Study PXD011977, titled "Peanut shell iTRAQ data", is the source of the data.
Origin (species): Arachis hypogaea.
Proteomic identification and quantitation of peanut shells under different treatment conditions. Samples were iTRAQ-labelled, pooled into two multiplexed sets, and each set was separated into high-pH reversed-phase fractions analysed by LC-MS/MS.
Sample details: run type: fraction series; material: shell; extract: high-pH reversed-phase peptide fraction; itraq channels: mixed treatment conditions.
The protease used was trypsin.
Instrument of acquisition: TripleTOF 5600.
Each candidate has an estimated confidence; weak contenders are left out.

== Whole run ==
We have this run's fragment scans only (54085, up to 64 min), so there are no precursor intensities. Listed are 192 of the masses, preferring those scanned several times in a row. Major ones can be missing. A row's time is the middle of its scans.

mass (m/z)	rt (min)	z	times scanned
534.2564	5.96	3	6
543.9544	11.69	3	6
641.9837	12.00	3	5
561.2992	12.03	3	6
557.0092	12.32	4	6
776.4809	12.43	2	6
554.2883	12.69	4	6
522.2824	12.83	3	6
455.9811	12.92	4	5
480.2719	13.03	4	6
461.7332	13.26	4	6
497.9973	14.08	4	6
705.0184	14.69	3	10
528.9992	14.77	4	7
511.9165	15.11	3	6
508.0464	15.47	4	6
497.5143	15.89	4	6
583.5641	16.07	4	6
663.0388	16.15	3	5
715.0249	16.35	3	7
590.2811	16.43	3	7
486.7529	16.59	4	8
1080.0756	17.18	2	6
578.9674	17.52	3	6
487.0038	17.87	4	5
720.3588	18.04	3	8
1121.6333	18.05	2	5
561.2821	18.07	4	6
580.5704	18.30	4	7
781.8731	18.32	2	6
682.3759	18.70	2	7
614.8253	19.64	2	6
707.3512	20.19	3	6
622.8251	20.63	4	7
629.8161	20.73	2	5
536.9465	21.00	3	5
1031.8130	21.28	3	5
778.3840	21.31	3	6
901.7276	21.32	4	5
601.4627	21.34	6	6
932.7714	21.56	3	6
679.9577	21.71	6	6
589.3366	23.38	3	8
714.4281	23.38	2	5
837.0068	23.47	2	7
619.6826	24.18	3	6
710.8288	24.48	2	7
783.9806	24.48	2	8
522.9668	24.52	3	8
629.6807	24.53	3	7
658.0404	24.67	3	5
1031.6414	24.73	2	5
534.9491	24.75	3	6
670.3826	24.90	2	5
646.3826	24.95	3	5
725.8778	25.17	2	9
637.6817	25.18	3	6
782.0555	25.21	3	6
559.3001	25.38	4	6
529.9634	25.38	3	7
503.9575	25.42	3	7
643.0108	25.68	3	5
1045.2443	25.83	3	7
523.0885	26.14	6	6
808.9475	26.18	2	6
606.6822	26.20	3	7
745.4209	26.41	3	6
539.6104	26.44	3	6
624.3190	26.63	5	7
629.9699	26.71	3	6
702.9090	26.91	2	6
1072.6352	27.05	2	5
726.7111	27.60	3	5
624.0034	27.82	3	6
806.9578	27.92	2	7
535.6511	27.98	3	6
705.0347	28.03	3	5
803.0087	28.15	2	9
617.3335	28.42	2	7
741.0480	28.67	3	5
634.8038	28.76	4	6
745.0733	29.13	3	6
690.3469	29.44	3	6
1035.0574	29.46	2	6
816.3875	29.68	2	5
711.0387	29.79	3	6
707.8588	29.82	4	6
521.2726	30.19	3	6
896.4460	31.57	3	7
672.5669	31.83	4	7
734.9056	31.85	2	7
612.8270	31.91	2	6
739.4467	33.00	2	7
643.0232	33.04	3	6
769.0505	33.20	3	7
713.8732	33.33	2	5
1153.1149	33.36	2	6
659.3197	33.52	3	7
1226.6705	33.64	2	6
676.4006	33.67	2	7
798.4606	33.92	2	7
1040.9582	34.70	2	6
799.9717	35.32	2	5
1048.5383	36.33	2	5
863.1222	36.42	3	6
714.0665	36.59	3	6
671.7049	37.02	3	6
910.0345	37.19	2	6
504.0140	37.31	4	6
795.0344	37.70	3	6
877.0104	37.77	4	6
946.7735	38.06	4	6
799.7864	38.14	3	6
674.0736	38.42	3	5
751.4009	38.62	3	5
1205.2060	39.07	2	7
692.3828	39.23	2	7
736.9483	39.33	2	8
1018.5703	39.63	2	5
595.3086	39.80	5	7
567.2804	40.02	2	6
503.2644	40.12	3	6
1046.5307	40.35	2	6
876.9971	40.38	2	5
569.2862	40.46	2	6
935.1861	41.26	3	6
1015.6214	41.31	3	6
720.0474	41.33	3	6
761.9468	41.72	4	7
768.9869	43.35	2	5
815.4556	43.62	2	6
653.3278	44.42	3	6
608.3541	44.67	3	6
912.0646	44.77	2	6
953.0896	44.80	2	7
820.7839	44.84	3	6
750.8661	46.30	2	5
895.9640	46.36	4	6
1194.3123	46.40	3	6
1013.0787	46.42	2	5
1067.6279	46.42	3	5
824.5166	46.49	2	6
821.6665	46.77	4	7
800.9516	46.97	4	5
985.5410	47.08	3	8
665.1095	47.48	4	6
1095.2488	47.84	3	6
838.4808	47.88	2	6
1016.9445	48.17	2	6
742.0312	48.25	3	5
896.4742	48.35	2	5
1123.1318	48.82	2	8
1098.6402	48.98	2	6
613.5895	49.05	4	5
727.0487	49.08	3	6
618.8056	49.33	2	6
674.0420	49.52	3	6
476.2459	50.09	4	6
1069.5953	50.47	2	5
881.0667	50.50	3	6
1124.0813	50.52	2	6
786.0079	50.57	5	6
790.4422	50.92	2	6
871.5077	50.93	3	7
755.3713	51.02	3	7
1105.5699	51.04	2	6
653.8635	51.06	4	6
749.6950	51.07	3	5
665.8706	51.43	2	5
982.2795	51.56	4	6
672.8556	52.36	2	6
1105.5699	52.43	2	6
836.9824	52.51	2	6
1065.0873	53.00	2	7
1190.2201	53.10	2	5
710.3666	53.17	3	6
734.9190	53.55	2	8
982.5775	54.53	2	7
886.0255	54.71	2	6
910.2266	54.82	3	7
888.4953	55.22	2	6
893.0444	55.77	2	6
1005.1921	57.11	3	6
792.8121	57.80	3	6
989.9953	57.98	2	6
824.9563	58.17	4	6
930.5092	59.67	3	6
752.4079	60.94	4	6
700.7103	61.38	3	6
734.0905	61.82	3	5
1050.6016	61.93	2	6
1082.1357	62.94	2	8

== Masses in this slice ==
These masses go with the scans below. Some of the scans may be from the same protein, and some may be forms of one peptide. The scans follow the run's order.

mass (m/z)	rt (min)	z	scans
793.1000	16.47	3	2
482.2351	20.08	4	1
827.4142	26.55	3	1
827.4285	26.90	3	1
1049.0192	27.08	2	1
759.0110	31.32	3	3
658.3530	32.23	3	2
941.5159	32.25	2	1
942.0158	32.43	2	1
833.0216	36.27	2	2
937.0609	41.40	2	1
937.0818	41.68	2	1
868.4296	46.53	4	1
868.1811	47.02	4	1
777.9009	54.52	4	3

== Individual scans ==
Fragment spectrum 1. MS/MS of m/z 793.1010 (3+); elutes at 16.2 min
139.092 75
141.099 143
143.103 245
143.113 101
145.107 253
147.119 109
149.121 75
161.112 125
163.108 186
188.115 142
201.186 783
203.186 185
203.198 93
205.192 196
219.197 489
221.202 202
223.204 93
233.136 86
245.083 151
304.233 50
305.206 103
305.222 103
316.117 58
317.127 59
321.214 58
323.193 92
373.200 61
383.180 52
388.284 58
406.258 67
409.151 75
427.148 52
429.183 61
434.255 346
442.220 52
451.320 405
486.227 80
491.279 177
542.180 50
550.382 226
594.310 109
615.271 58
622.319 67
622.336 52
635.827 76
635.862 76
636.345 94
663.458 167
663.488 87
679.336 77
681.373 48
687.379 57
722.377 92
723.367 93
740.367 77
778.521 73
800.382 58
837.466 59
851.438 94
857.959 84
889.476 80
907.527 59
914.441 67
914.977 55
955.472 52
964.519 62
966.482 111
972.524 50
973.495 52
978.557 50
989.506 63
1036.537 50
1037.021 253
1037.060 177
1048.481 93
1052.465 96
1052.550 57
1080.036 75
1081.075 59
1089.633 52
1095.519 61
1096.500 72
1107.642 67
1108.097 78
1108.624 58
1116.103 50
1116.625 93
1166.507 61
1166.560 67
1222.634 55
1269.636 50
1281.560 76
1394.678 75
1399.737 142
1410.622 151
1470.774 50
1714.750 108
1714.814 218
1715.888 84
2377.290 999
Peak assignments: 406.258 = a1; 434.255 = b1; 451.320 = y1; 491.279 = b2; 550.382 = y2; 594.310 = a3; 622.319 = b3; 635.862 = b6++; 663.458 = y3; 723.367 = b4; 907.527 = y5; 955.472 = b12-NH3++; 972.524 = y12++; 1222.634 = y8; 1399.737 = b7; 1470.774 = b8; 1714.814 = b10; 2377.290 = precursor
Proposed peptide: [iTRAQ8plex]-EGMTK[iTRAQ8plex]DEAEDLVK[iTRAQ8plex]
Reliability: 99%
Close rivals: n/a

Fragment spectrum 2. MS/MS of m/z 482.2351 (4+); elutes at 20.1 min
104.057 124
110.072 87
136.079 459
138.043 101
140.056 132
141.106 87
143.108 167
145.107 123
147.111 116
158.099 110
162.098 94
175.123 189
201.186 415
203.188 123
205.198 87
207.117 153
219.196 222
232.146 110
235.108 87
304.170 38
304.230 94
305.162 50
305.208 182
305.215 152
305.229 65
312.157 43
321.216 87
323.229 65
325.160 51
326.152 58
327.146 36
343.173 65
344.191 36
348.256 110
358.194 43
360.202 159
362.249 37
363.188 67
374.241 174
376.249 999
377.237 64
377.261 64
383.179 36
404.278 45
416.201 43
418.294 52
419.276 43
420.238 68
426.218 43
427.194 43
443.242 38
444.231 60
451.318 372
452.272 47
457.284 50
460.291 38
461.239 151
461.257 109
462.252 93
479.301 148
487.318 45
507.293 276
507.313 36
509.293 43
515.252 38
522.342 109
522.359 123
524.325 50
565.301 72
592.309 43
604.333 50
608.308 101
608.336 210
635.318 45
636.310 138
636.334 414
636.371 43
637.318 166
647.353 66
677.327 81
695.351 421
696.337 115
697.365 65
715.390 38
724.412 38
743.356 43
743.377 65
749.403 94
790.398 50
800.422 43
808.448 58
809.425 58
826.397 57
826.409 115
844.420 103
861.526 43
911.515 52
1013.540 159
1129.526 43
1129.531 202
Peak assignments: 110.072 = H immonium; 305.215 = cleaved tag; 312.157 = b3-H2O; 451.318 = y1; 790.398 = y12-NH3++; 1129.526 = b10
Proposed peptide: [Acetyl]-SLSASYNHNLDGSSK[iTRAQ8plex]
Reliability: 40%
Close rivals: n/a

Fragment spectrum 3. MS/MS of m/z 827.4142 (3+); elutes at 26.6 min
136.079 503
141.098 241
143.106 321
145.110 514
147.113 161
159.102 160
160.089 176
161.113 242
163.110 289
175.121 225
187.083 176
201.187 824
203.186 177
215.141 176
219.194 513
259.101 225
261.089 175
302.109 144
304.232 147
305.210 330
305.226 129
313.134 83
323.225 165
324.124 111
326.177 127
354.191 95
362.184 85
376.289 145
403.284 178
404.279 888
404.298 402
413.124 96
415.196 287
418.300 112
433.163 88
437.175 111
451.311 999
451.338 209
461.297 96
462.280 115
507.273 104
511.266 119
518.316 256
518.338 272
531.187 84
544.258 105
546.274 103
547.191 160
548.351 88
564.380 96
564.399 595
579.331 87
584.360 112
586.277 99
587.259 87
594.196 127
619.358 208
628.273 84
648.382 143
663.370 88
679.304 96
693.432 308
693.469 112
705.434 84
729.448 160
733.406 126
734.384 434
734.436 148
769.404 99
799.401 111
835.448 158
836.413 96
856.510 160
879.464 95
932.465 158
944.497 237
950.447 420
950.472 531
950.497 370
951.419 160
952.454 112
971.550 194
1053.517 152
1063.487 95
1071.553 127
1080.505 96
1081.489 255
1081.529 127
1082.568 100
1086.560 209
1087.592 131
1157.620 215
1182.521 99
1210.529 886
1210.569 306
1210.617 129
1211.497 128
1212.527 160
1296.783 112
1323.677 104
Peak assignments: 305.210 = cleaved tag; 376.289 = a1; 404.279 = b1; 451.311 = y1; 518.316 = b2; 564.399 = y2; 693.432 = y3; 734.384 = b4; 835.448 = b5; 856.510 = y4; 932.465 = b6-H2O; 950.472 = b6; 971.550 = y5; 1053.517 = a7; 1063.487 = b7-H2O; 1081.529 = b7; 1086.560 = y6; 1157.620 = y7; 1210.569 = b8
Proposed peptide: [iTRAQ8plex]-VNTDTDMEIADDYEIK[iTRAQ8plex]
Reliability: 99%
Close rivals: n/a

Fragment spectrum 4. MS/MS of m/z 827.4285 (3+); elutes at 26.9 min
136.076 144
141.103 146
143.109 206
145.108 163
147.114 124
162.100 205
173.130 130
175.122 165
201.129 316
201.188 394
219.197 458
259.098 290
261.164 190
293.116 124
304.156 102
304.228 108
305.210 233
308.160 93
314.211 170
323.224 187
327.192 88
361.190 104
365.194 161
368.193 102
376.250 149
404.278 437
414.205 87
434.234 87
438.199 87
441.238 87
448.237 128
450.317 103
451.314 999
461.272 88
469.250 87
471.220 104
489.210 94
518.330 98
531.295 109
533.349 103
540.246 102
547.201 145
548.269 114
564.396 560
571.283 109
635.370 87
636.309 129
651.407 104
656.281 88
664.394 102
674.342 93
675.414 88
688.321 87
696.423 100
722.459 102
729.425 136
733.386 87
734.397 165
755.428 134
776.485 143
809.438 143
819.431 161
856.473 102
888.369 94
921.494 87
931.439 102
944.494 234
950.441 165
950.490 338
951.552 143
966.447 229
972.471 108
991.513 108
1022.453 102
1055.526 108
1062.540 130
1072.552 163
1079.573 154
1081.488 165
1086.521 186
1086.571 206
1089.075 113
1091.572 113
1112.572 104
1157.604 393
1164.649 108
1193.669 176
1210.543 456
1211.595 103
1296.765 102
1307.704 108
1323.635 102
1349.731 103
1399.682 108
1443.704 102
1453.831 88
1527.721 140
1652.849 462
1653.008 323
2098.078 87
The same precursor as scan 3 and at about the same time. Shared peaks include that scan's b1, b4, b6, b8, y1, y2, y6 and y7.
Peak assignments: 136.076 = Y immonium; 305.210 = cleaved tag; 404.278 = b1; 451.314 = y1; 518.330 = b2; 564.396 = y2; 734.397 = b4; 931.439 = y13++; 950.490 = b6; 1086.571 = y6; 1157.604 = y7; 1210.543 = b8; 1323.635 = b9
Proposed peptide: [iTRAQ8plex]-VNTDTDMEIADDYEIK[iTRAQ8plex]
Reliability: 99%
Close rivals: n/a

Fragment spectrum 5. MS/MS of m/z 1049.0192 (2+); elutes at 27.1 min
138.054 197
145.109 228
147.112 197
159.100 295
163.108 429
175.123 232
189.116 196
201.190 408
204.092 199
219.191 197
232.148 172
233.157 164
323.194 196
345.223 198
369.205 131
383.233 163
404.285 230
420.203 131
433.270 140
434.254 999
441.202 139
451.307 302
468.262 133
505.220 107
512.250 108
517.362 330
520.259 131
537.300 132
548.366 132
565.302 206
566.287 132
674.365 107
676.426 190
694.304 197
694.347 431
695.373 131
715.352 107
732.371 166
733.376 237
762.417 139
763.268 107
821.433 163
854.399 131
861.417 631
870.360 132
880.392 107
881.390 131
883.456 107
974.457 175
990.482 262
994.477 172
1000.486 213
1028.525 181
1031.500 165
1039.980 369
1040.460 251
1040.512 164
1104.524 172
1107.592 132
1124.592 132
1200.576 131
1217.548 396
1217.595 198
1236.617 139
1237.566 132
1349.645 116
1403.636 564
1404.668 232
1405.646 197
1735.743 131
Peak assignments: 345.223 = y3; 434.254 = b1; 537.300 = a2; 565.302 = b2; 694.347 = b3; 715.352 = y6-NH3; 732.371 = y6; 861.417 = y7; 880.392 = b5; 990.482 = y8; 1039.980 = precursor-H2O++; 1200.576 = y10-NH3; 1217.595 = y10; 1403.636 = y12; 1735.743 = b12-NH3
Proposed peptide: [iTRAQ8plex]-EMEGENLEENSWLGR
Reliability: 99%
Close rivals: n/a

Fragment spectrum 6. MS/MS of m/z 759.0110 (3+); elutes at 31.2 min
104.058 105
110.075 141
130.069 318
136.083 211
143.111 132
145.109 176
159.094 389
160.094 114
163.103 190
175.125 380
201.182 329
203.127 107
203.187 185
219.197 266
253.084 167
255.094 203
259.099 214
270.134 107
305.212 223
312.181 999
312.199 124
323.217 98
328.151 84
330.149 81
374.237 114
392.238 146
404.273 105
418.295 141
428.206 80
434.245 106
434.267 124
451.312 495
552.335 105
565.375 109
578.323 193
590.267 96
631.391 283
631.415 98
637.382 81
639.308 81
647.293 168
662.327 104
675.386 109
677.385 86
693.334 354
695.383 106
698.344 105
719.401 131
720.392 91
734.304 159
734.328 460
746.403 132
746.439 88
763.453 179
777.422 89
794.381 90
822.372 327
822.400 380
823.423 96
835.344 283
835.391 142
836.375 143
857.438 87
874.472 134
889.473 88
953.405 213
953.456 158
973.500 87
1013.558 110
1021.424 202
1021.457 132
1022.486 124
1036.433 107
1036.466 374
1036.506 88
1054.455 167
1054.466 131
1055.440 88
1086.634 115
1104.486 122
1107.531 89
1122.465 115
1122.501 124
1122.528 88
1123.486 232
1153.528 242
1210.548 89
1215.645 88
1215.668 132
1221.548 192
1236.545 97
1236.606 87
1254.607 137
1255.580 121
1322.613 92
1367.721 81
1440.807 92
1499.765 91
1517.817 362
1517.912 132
Peak assignments: 159.094 = W immonium; 305.212 = cleaved tag; 312.181 = y2; 392.238 = b1; 578.323 = b2; 590.267 = y4; 647.293 = y5; 734.328 = y6; 822.400 = b4; 1021.457 = y8; 1036.466 = b6-H2O; 1054.466 = b6; 1104.486 = y9-H2O; 1122.501 = y9; 1153.528 = b7; 1221.548 = y10; 1236.606 = b8-H2O; 1254.607 = b8; 1322.613 = y11
Proposed peptide: [iTRAQ8plex]-SWDEMTVTWTSGYDHR
Reliability: 99%
Close rivals: n/a

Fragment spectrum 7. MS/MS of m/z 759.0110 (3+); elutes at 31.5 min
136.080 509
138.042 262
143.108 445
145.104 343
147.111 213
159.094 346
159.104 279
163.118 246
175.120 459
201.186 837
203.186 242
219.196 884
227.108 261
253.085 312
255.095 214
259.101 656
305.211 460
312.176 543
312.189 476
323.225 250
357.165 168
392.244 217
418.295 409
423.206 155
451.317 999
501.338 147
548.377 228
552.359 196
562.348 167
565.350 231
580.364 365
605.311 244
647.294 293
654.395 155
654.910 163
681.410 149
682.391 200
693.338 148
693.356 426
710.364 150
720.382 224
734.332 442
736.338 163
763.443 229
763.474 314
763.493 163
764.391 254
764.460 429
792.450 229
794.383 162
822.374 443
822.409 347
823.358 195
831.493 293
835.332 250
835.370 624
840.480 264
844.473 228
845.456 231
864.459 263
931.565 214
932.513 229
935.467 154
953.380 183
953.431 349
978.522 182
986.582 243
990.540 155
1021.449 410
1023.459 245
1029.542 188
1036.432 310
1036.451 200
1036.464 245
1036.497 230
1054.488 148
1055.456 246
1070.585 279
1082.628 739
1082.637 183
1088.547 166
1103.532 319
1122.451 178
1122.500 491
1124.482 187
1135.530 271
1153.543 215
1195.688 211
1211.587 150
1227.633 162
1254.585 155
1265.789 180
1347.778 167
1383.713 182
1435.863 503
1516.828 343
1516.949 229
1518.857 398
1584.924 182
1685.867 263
The same precursor as scan 6 and at about the same time. Recurring here: scan 6's b6, b7, b8, y2, y5, y6, y8 and y9.
Peak assignments: 159.094 = W immonium; 175.120 = y1; 305.211 = cleaved tag; 312.176 = y2; 392.244 = b1; 647.294 = y5; 693.356 = b3; 734.332 = y6; 822.409 = b4; 835.370 = y7; 953.431 = b5; 1021.449 = y8; 1036.464 = b6-H2O; 1054.488 = b6; 1122.500 = y9; 1135.530 = b7-H2O; 1153.543 = b7; 1254.585 = b8
Proposed peptide: [iTRAQ8plex]-SWDEMTVTWTSGYDHR
Reliability: 99%
Close rivals: n/a

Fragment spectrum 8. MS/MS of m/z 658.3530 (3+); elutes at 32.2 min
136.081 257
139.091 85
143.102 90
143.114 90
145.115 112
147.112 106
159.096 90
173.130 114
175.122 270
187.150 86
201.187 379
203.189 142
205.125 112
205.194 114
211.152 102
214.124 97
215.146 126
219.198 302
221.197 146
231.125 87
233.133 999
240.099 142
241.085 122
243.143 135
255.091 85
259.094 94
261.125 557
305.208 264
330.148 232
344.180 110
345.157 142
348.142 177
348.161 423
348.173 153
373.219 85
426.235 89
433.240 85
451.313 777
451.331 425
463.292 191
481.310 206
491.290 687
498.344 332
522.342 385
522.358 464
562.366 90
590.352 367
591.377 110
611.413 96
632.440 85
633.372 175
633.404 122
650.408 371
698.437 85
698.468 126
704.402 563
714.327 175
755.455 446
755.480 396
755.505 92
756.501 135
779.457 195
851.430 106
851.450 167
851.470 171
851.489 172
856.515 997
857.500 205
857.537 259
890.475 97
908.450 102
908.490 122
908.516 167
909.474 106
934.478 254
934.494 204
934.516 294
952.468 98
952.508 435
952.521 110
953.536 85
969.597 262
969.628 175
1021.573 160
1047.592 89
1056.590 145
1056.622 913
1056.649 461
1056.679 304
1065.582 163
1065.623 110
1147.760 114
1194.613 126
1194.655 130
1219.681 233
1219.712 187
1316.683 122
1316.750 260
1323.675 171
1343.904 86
Peak assignments: 344.180 = internal-TLE; 451.313 = y1; 463.292 = a1; 491.290 = b1; 522.358 = y2; 562.366 = a2; 590.352 = b2; 650.408 = y3; 704.402 = b3; 779.457 = y4; 851.470 = b4; 890.475 = y5-H2O; 908.490 = y5; 934.516 = b5-H2O; 952.521 = b5; 1021.573 = y6; 1047.592 = b6-H2O; 1065.623 = b6; 1194.655 = b7; 1323.675 = b8
Proposed peptide: [iTRAQ8plex]-WVNFTLEEQAK[iTRAQ8plex]
Reliability: 99%
Close rivals: n/a

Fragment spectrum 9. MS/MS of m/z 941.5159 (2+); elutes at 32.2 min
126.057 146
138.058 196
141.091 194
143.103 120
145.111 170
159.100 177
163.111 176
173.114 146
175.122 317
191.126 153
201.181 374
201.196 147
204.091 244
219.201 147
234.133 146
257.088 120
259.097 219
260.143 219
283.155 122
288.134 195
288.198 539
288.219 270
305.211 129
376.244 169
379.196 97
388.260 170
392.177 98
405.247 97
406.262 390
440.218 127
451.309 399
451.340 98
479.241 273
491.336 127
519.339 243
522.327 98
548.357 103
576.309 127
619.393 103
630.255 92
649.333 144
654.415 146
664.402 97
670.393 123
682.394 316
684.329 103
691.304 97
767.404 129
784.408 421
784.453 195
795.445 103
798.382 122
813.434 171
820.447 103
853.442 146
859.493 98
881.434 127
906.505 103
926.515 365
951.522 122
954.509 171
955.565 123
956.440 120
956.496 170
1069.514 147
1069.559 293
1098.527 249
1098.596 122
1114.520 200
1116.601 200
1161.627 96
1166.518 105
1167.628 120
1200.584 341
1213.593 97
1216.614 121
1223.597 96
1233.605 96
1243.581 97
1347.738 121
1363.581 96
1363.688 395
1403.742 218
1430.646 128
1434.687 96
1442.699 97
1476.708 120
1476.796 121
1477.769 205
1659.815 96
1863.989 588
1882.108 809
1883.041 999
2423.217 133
Peak assignments: 175.122 = y1; 288.198 = y2; 305.211 = cleaved tag; 406.262 = b1; 519.339 = b2; 654.415 = a3; 664.402 = b3-H2O; 670.393 = y6; 682.394 = b3; 767.404 = y7-NH3; 795.445 = b4-H2O; 813.434 = b4; 881.434 = y8-H2O; 926.515 = b5; 956.496 = y9; 1069.559 = y10; 1098.596 = b7; 1200.584 = y11; 1363.688 = y12
Proposed peptide: [iTRAQ8plex]-TLYMIGDNPAVDIR
Reliability: 99%
Close rivals: n/a

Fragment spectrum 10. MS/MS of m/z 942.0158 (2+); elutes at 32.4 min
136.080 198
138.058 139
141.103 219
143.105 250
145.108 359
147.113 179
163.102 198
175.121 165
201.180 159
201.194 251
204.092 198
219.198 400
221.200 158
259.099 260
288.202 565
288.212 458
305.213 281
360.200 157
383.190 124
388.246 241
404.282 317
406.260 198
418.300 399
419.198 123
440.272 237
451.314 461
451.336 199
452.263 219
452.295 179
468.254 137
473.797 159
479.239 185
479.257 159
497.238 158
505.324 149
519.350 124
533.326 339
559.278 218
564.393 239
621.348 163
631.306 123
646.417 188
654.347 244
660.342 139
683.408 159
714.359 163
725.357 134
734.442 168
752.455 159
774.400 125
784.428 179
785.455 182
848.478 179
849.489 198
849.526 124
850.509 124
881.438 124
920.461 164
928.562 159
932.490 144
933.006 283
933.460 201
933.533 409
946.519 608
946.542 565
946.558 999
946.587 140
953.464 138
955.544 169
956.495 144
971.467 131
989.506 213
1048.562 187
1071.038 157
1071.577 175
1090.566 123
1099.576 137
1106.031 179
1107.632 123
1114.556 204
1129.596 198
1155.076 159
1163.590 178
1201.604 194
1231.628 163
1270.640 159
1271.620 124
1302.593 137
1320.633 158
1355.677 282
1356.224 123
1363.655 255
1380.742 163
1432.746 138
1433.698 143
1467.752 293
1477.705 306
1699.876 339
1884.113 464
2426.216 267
Peak assignments: 175.121 = y1; 288.202 = y2; 305.213 = cleaved tag; 406.260 = b1; 519.350 = b2; 784.428 = y7; 881.438 = y8-H2O; 932.490 = precursor-H2O++; 933.006 = precursor-NH3++; 956.495 = y9; 1363.655 = y12
Proposed peptide: [iTRAQ8plex]-TLYMIGDNPAVDIR as its M+1 isotope
Reliability: 40%
Close rivals: n/a

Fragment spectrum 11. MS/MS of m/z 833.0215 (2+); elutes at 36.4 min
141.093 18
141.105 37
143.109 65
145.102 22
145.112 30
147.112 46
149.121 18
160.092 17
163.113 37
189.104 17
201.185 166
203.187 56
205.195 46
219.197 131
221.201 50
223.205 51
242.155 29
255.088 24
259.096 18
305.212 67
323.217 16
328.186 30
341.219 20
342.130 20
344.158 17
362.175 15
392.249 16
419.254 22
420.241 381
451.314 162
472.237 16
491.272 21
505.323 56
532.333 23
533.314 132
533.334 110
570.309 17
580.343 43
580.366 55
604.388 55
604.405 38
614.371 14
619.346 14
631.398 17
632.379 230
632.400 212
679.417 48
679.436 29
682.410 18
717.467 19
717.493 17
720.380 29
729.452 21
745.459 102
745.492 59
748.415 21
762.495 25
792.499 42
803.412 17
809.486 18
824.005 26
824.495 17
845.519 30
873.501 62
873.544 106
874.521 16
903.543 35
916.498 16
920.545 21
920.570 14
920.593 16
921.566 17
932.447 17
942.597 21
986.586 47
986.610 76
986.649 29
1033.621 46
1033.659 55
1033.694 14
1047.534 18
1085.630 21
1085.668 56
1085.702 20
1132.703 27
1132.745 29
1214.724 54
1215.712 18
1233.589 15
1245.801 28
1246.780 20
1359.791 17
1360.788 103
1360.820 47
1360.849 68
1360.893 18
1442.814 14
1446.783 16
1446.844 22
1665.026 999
Peak assignments: 305.212 = cleaved tag; 341.219 = internal-VLQ; 392.249 = a1; 420.241 = b1; 451.314 = y1; 505.323 = a2; 533.314 = b2; 580.366 = y2; 604.405 = a3; 614.371 = b3-H2O; 632.400 = b3; 679.436 = y3; 792.499 = y4; 824.005 = precursor-H2O++; 824.495 = precursor-NH3++; 873.544 = b5; 903.543 = y5-NH3; 920.570 = y5; 986.610 = b6; 1033.659 = y6; 1085.702 = b7; 1132.745 = y7; 1214.724 = b8; 1245.801 = y8
Proposed peptide: [iTRAQ8plex]-DLVLQLVEK[iTRAQ8plex]
Reliability: 99%
Close rivals: n/a

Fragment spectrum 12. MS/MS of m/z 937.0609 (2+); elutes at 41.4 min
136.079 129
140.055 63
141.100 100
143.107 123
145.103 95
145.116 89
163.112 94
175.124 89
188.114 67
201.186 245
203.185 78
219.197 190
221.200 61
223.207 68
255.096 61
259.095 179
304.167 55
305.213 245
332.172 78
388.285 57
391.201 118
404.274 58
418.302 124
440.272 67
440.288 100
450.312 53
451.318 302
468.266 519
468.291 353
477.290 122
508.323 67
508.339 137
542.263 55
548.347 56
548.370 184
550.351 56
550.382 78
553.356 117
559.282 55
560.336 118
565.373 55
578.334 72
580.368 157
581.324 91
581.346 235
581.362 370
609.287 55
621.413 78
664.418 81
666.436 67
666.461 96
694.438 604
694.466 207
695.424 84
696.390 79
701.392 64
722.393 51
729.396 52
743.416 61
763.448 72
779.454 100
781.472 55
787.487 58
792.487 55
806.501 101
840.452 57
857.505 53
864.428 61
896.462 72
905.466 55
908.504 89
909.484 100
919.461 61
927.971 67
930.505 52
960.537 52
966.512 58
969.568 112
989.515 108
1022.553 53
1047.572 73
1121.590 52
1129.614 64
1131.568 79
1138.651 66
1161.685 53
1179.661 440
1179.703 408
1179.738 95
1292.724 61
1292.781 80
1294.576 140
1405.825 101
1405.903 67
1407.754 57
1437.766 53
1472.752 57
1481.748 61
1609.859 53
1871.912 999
Peak assignments: 305.213 = cleaved tag; 451.318 = y1; 508.339 = y2; 581.362 = b2; 694.438 = b3; 806.501 = y5; 969.568 = y6; 1179.703 = y8; 1292.781 = y9
Proposed peptide: [iTRAQ8plex]-YLLPLYANLGK[iTRAQ8plex]
Reliability: 99%
Close rivals: n/a

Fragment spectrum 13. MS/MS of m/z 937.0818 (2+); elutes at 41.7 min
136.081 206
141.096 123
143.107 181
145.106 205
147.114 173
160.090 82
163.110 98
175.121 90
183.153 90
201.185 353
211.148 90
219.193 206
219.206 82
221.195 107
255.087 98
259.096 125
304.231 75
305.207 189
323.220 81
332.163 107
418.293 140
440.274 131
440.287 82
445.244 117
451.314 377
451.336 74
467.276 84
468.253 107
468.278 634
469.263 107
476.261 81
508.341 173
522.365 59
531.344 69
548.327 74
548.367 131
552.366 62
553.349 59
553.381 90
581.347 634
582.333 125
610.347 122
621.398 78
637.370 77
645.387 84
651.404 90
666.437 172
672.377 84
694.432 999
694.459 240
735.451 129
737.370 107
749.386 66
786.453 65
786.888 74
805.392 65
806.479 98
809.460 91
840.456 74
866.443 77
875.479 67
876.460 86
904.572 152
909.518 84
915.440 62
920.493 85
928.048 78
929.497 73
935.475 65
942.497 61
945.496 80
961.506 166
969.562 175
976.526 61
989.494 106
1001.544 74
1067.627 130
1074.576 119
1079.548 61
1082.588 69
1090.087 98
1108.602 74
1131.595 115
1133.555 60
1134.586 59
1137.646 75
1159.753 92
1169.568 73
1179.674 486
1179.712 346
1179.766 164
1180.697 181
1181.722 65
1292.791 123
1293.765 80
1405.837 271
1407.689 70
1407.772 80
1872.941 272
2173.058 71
The same precursor as scan 12 and at about the same time. Shared peaks include that scan's b2, b3, y1, y2, y6, y8 and y9.
Peak assignments: 440.287 = a1; 445.244 = internal-PLYA; 451.314 = y1; 468.278 = b1; 508.341 = y2; 581.347 = b2; 666.437 = a3; 694.432 = b3; 735.451 = y4; 904.572 = b5; 928.048 = precursor-H2O++; 969.562 = y6; 1067.627 = b6; 1179.712 = y8; 1292.791 = y9; 1405.837 = y10
Proposed peptide: [iTRAQ8plex]-YLLPLYANLGK[iTRAQ8plex]
Reliability: 99%
Close rivals: n/a

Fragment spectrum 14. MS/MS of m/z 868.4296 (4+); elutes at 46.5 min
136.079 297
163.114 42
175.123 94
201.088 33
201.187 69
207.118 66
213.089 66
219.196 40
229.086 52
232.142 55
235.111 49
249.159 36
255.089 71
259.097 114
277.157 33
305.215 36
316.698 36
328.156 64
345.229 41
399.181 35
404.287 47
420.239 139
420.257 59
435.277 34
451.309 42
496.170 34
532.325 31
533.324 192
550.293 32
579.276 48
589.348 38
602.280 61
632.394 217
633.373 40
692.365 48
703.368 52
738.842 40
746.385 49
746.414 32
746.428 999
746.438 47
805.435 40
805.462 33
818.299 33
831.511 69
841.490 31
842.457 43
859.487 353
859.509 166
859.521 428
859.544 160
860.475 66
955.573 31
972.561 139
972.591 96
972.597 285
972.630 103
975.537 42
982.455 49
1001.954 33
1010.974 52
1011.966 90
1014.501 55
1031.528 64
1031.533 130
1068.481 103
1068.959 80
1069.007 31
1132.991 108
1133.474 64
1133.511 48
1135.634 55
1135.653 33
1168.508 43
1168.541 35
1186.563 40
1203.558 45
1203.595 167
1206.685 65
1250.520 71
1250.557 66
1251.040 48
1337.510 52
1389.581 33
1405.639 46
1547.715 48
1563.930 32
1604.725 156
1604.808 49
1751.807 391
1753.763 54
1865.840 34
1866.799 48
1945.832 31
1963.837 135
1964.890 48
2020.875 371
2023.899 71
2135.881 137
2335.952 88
Peak assignments: 201.088 = internal-AE; 232.142 = y2; 345.229 = y3; 420.239 = b1; 533.324 = b2; 589.348 = y5; 632.394 = b3; 738.842 = y14++; 746.438 = b4; 842.457 = y7-NH3; 859.487 = y7; 859.521 = b5; 955.573 = b6-NH3; 972.597 = b6; 982.455 = y19++; 1001.954 = y20-H2O++; 1010.974 = y20++; 1014.501 = y9-NH3; 1031.533 = y9; 1068.481 = y21++; 1132.991 = y22++; 1135.653 = b7; 1168.508 = y23++; 1186.563 = y11-NH3; 1203.595 = y11; 1206.685 = b8; 1405.639 = y13; 1547.715 = y15; 1604.725 = y16; 1751.807 = y17; 2020.875 = y20
Proposed peptide: [iTRAQ8plex]-DLVNILYAEN[Deamidated]GPDFGAASDGDGDRNMILGR
Reliability: 95%
Close rivals: n/a

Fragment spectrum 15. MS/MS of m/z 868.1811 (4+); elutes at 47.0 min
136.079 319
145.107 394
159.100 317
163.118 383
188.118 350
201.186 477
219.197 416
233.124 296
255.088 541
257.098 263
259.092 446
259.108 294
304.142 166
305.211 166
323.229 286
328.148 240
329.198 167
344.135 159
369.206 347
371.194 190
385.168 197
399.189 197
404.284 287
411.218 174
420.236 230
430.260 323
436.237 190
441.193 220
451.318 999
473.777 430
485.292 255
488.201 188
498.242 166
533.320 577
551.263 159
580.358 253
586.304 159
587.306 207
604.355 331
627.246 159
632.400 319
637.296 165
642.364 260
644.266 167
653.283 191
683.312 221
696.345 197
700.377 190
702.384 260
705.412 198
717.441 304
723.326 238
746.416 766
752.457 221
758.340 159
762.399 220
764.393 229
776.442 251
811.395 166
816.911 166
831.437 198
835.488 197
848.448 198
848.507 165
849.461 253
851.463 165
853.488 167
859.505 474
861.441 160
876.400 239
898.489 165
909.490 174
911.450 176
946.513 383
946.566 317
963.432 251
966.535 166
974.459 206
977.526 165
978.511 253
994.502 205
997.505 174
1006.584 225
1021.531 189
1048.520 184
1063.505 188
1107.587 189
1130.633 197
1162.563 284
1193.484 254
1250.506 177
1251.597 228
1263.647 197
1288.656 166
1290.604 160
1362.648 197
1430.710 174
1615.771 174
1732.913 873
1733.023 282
Compared with scan 14, this peptide measures about 0.99 Da lighter. Recurring here: that scan's b1, b2, b3 and b5.
Peak assignments: 305.211 = cleaved tag; 420.236 = b1; 533.320 = b2; 632.400 = b3; 746.416 = b4; 859.505 = b5; 876.400 = y17++; 1362.648 = y26++
Proposed peptide: [iTRAQ8plex]-DLVNILYAENGPDFGAASDGDGDRNMILGR
Reliability: 60%
Close rivals: n/a

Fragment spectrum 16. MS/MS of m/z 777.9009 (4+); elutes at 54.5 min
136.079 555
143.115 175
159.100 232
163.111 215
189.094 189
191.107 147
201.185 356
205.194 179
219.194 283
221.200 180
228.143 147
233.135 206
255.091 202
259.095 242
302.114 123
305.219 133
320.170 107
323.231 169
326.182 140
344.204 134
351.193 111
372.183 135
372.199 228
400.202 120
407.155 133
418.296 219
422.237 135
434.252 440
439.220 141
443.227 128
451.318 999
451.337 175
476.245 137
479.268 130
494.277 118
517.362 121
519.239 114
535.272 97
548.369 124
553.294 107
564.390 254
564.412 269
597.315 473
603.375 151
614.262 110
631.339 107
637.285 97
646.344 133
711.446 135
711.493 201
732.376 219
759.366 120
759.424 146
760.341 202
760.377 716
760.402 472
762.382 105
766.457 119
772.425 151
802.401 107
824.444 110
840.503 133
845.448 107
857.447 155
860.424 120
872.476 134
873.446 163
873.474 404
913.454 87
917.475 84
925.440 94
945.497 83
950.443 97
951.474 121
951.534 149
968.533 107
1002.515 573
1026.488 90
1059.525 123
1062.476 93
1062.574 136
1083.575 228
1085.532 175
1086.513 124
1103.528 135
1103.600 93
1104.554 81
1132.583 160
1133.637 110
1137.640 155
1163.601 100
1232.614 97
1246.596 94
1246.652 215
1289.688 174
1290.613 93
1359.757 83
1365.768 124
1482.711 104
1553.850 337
Peak assignments: 407.155 = internal-YDQ; 434.252 = b1; 443.227 = internal-TNVQ; 451.318 = y1; 564.412 = y2; 597.315 = b2; 732.376 = a3; 760.377 = b3; 840.503 = y4; 873.474 = b4; 951.534 = y5-NH3; 1002.515 = b5; 1085.532 = b6-H2O; 1232.614 = b7-H2O; 1246.652 = y7; 1359.757 = y8
Proposed peptide: [iTRAQ8plex]-EYYIETFGTNVQIYDQEFLK[iTRAQ8plex]
Reliability: 99%
Close rivals: n/a

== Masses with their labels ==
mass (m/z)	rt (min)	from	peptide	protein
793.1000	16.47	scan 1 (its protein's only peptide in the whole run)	[iTRAQ8plex]-EGMTK[iTRAQ8plex]DEAEDLVK[iTRAQ8plex]	Proteasome subunit beta (A0A445B427) (rests on one peptide)
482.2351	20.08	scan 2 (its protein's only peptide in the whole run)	[Acetyl]-SLSASYNHNLDGSSK[iTRAQ8plex] (only a guess)	DUF2921 domain-containing protein (A0A445EK74), if the peptide is right (rests on one peptide)
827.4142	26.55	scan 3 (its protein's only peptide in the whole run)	[iTRAQ8plex]-VNTDTDMEIADDYEIK[iTRAQ8plex]	Thioredoxin domain-containing protein (A0A444X3Q7) (rests on one peptide)
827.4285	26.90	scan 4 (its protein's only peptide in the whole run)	[iTRAQ8plex]-VNTDTDMEIADDYEIK[iTRAQ8plex]	Thioredoxin domain-containing protein (A0A444X3Q7) (rests on one peptide)
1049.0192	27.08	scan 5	[iTRAQ8plex]-EMEGENLEENSWLGR	PROP1-like PPR domain-containing protein (A0A444YHW6)
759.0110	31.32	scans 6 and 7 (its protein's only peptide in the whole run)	[iTRAQ8plex]-SWDEMTVTWTSGYDHR	Purple acid phosphatase (A0A445C231) (rests on one peptide)
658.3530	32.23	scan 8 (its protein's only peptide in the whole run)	[iTRAQ8plex]-WVNFTLEEQAK[iTRAQ8plex]	UDP-glucose 4,6-dehydratase (A0A445CHU1) (rests on one peptide)
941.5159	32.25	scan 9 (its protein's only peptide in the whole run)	[iTRAQ8plex]-TLYMIGDNPAVDIR	Uncharacterized protein (A0A444Y886) (rests on one peptide)
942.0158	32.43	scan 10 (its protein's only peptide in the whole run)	[iTRAQ8plex]-TLYMIGDNPAVDIR as its M+1 isotope (only a guess)	Uncharacterized protein (A0A444Y886), if the peptide is right (rests on one peptide)
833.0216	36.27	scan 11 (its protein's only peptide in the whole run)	[iTRAQ8plex]-DLVLQLVEK[iTRAQ8plex]	Transmembrane protein (A0A445DLS6) (rests on one peptide)
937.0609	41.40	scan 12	[iTRAQ8plex]-YLLPLYANLGK[iTRAQ8plex]	PROP1-like PPR domain-containing protein (A0A444YHW6)
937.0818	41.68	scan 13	[iTRAQ8plex]-YLLPLYANLGK[iTRAQ8plex]	PROP1-like PPR domain-containing protein (A0A444YHW6)
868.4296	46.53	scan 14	[iTRAQ8plex]-DLVNILYAEN[Deamidated]GPDFGAASDGDGDRNMILGR	phosphoglucomutase (alpha-D-glucose-1,6-bisphosphate-dependent) (A0A6B9VF09)
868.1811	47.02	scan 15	[iTRAQ8plex]-DLVNILYAENGPDFGAASDGDGDRNMILGR (uncertain)	phosphoglucomutase (alpha-D-glucose-1,6-bisphosphate-dependent) (A0A6B9VF09), if the peptide is right
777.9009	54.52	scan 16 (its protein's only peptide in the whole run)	[iTRAQ8plex]-EYYIETFGTNVQIYDQEFLK[iTRAQ8plex]	Serine protease (A0A444XVD8) (rests on one peptide)

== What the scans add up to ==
- Scans 5, 12 and 13: 2 peptides of PROP1-like PPR domain-containing protein (Ahy_B06g080375, A0A444YHW6). These scans cover residues 364-389 of its 601 residues.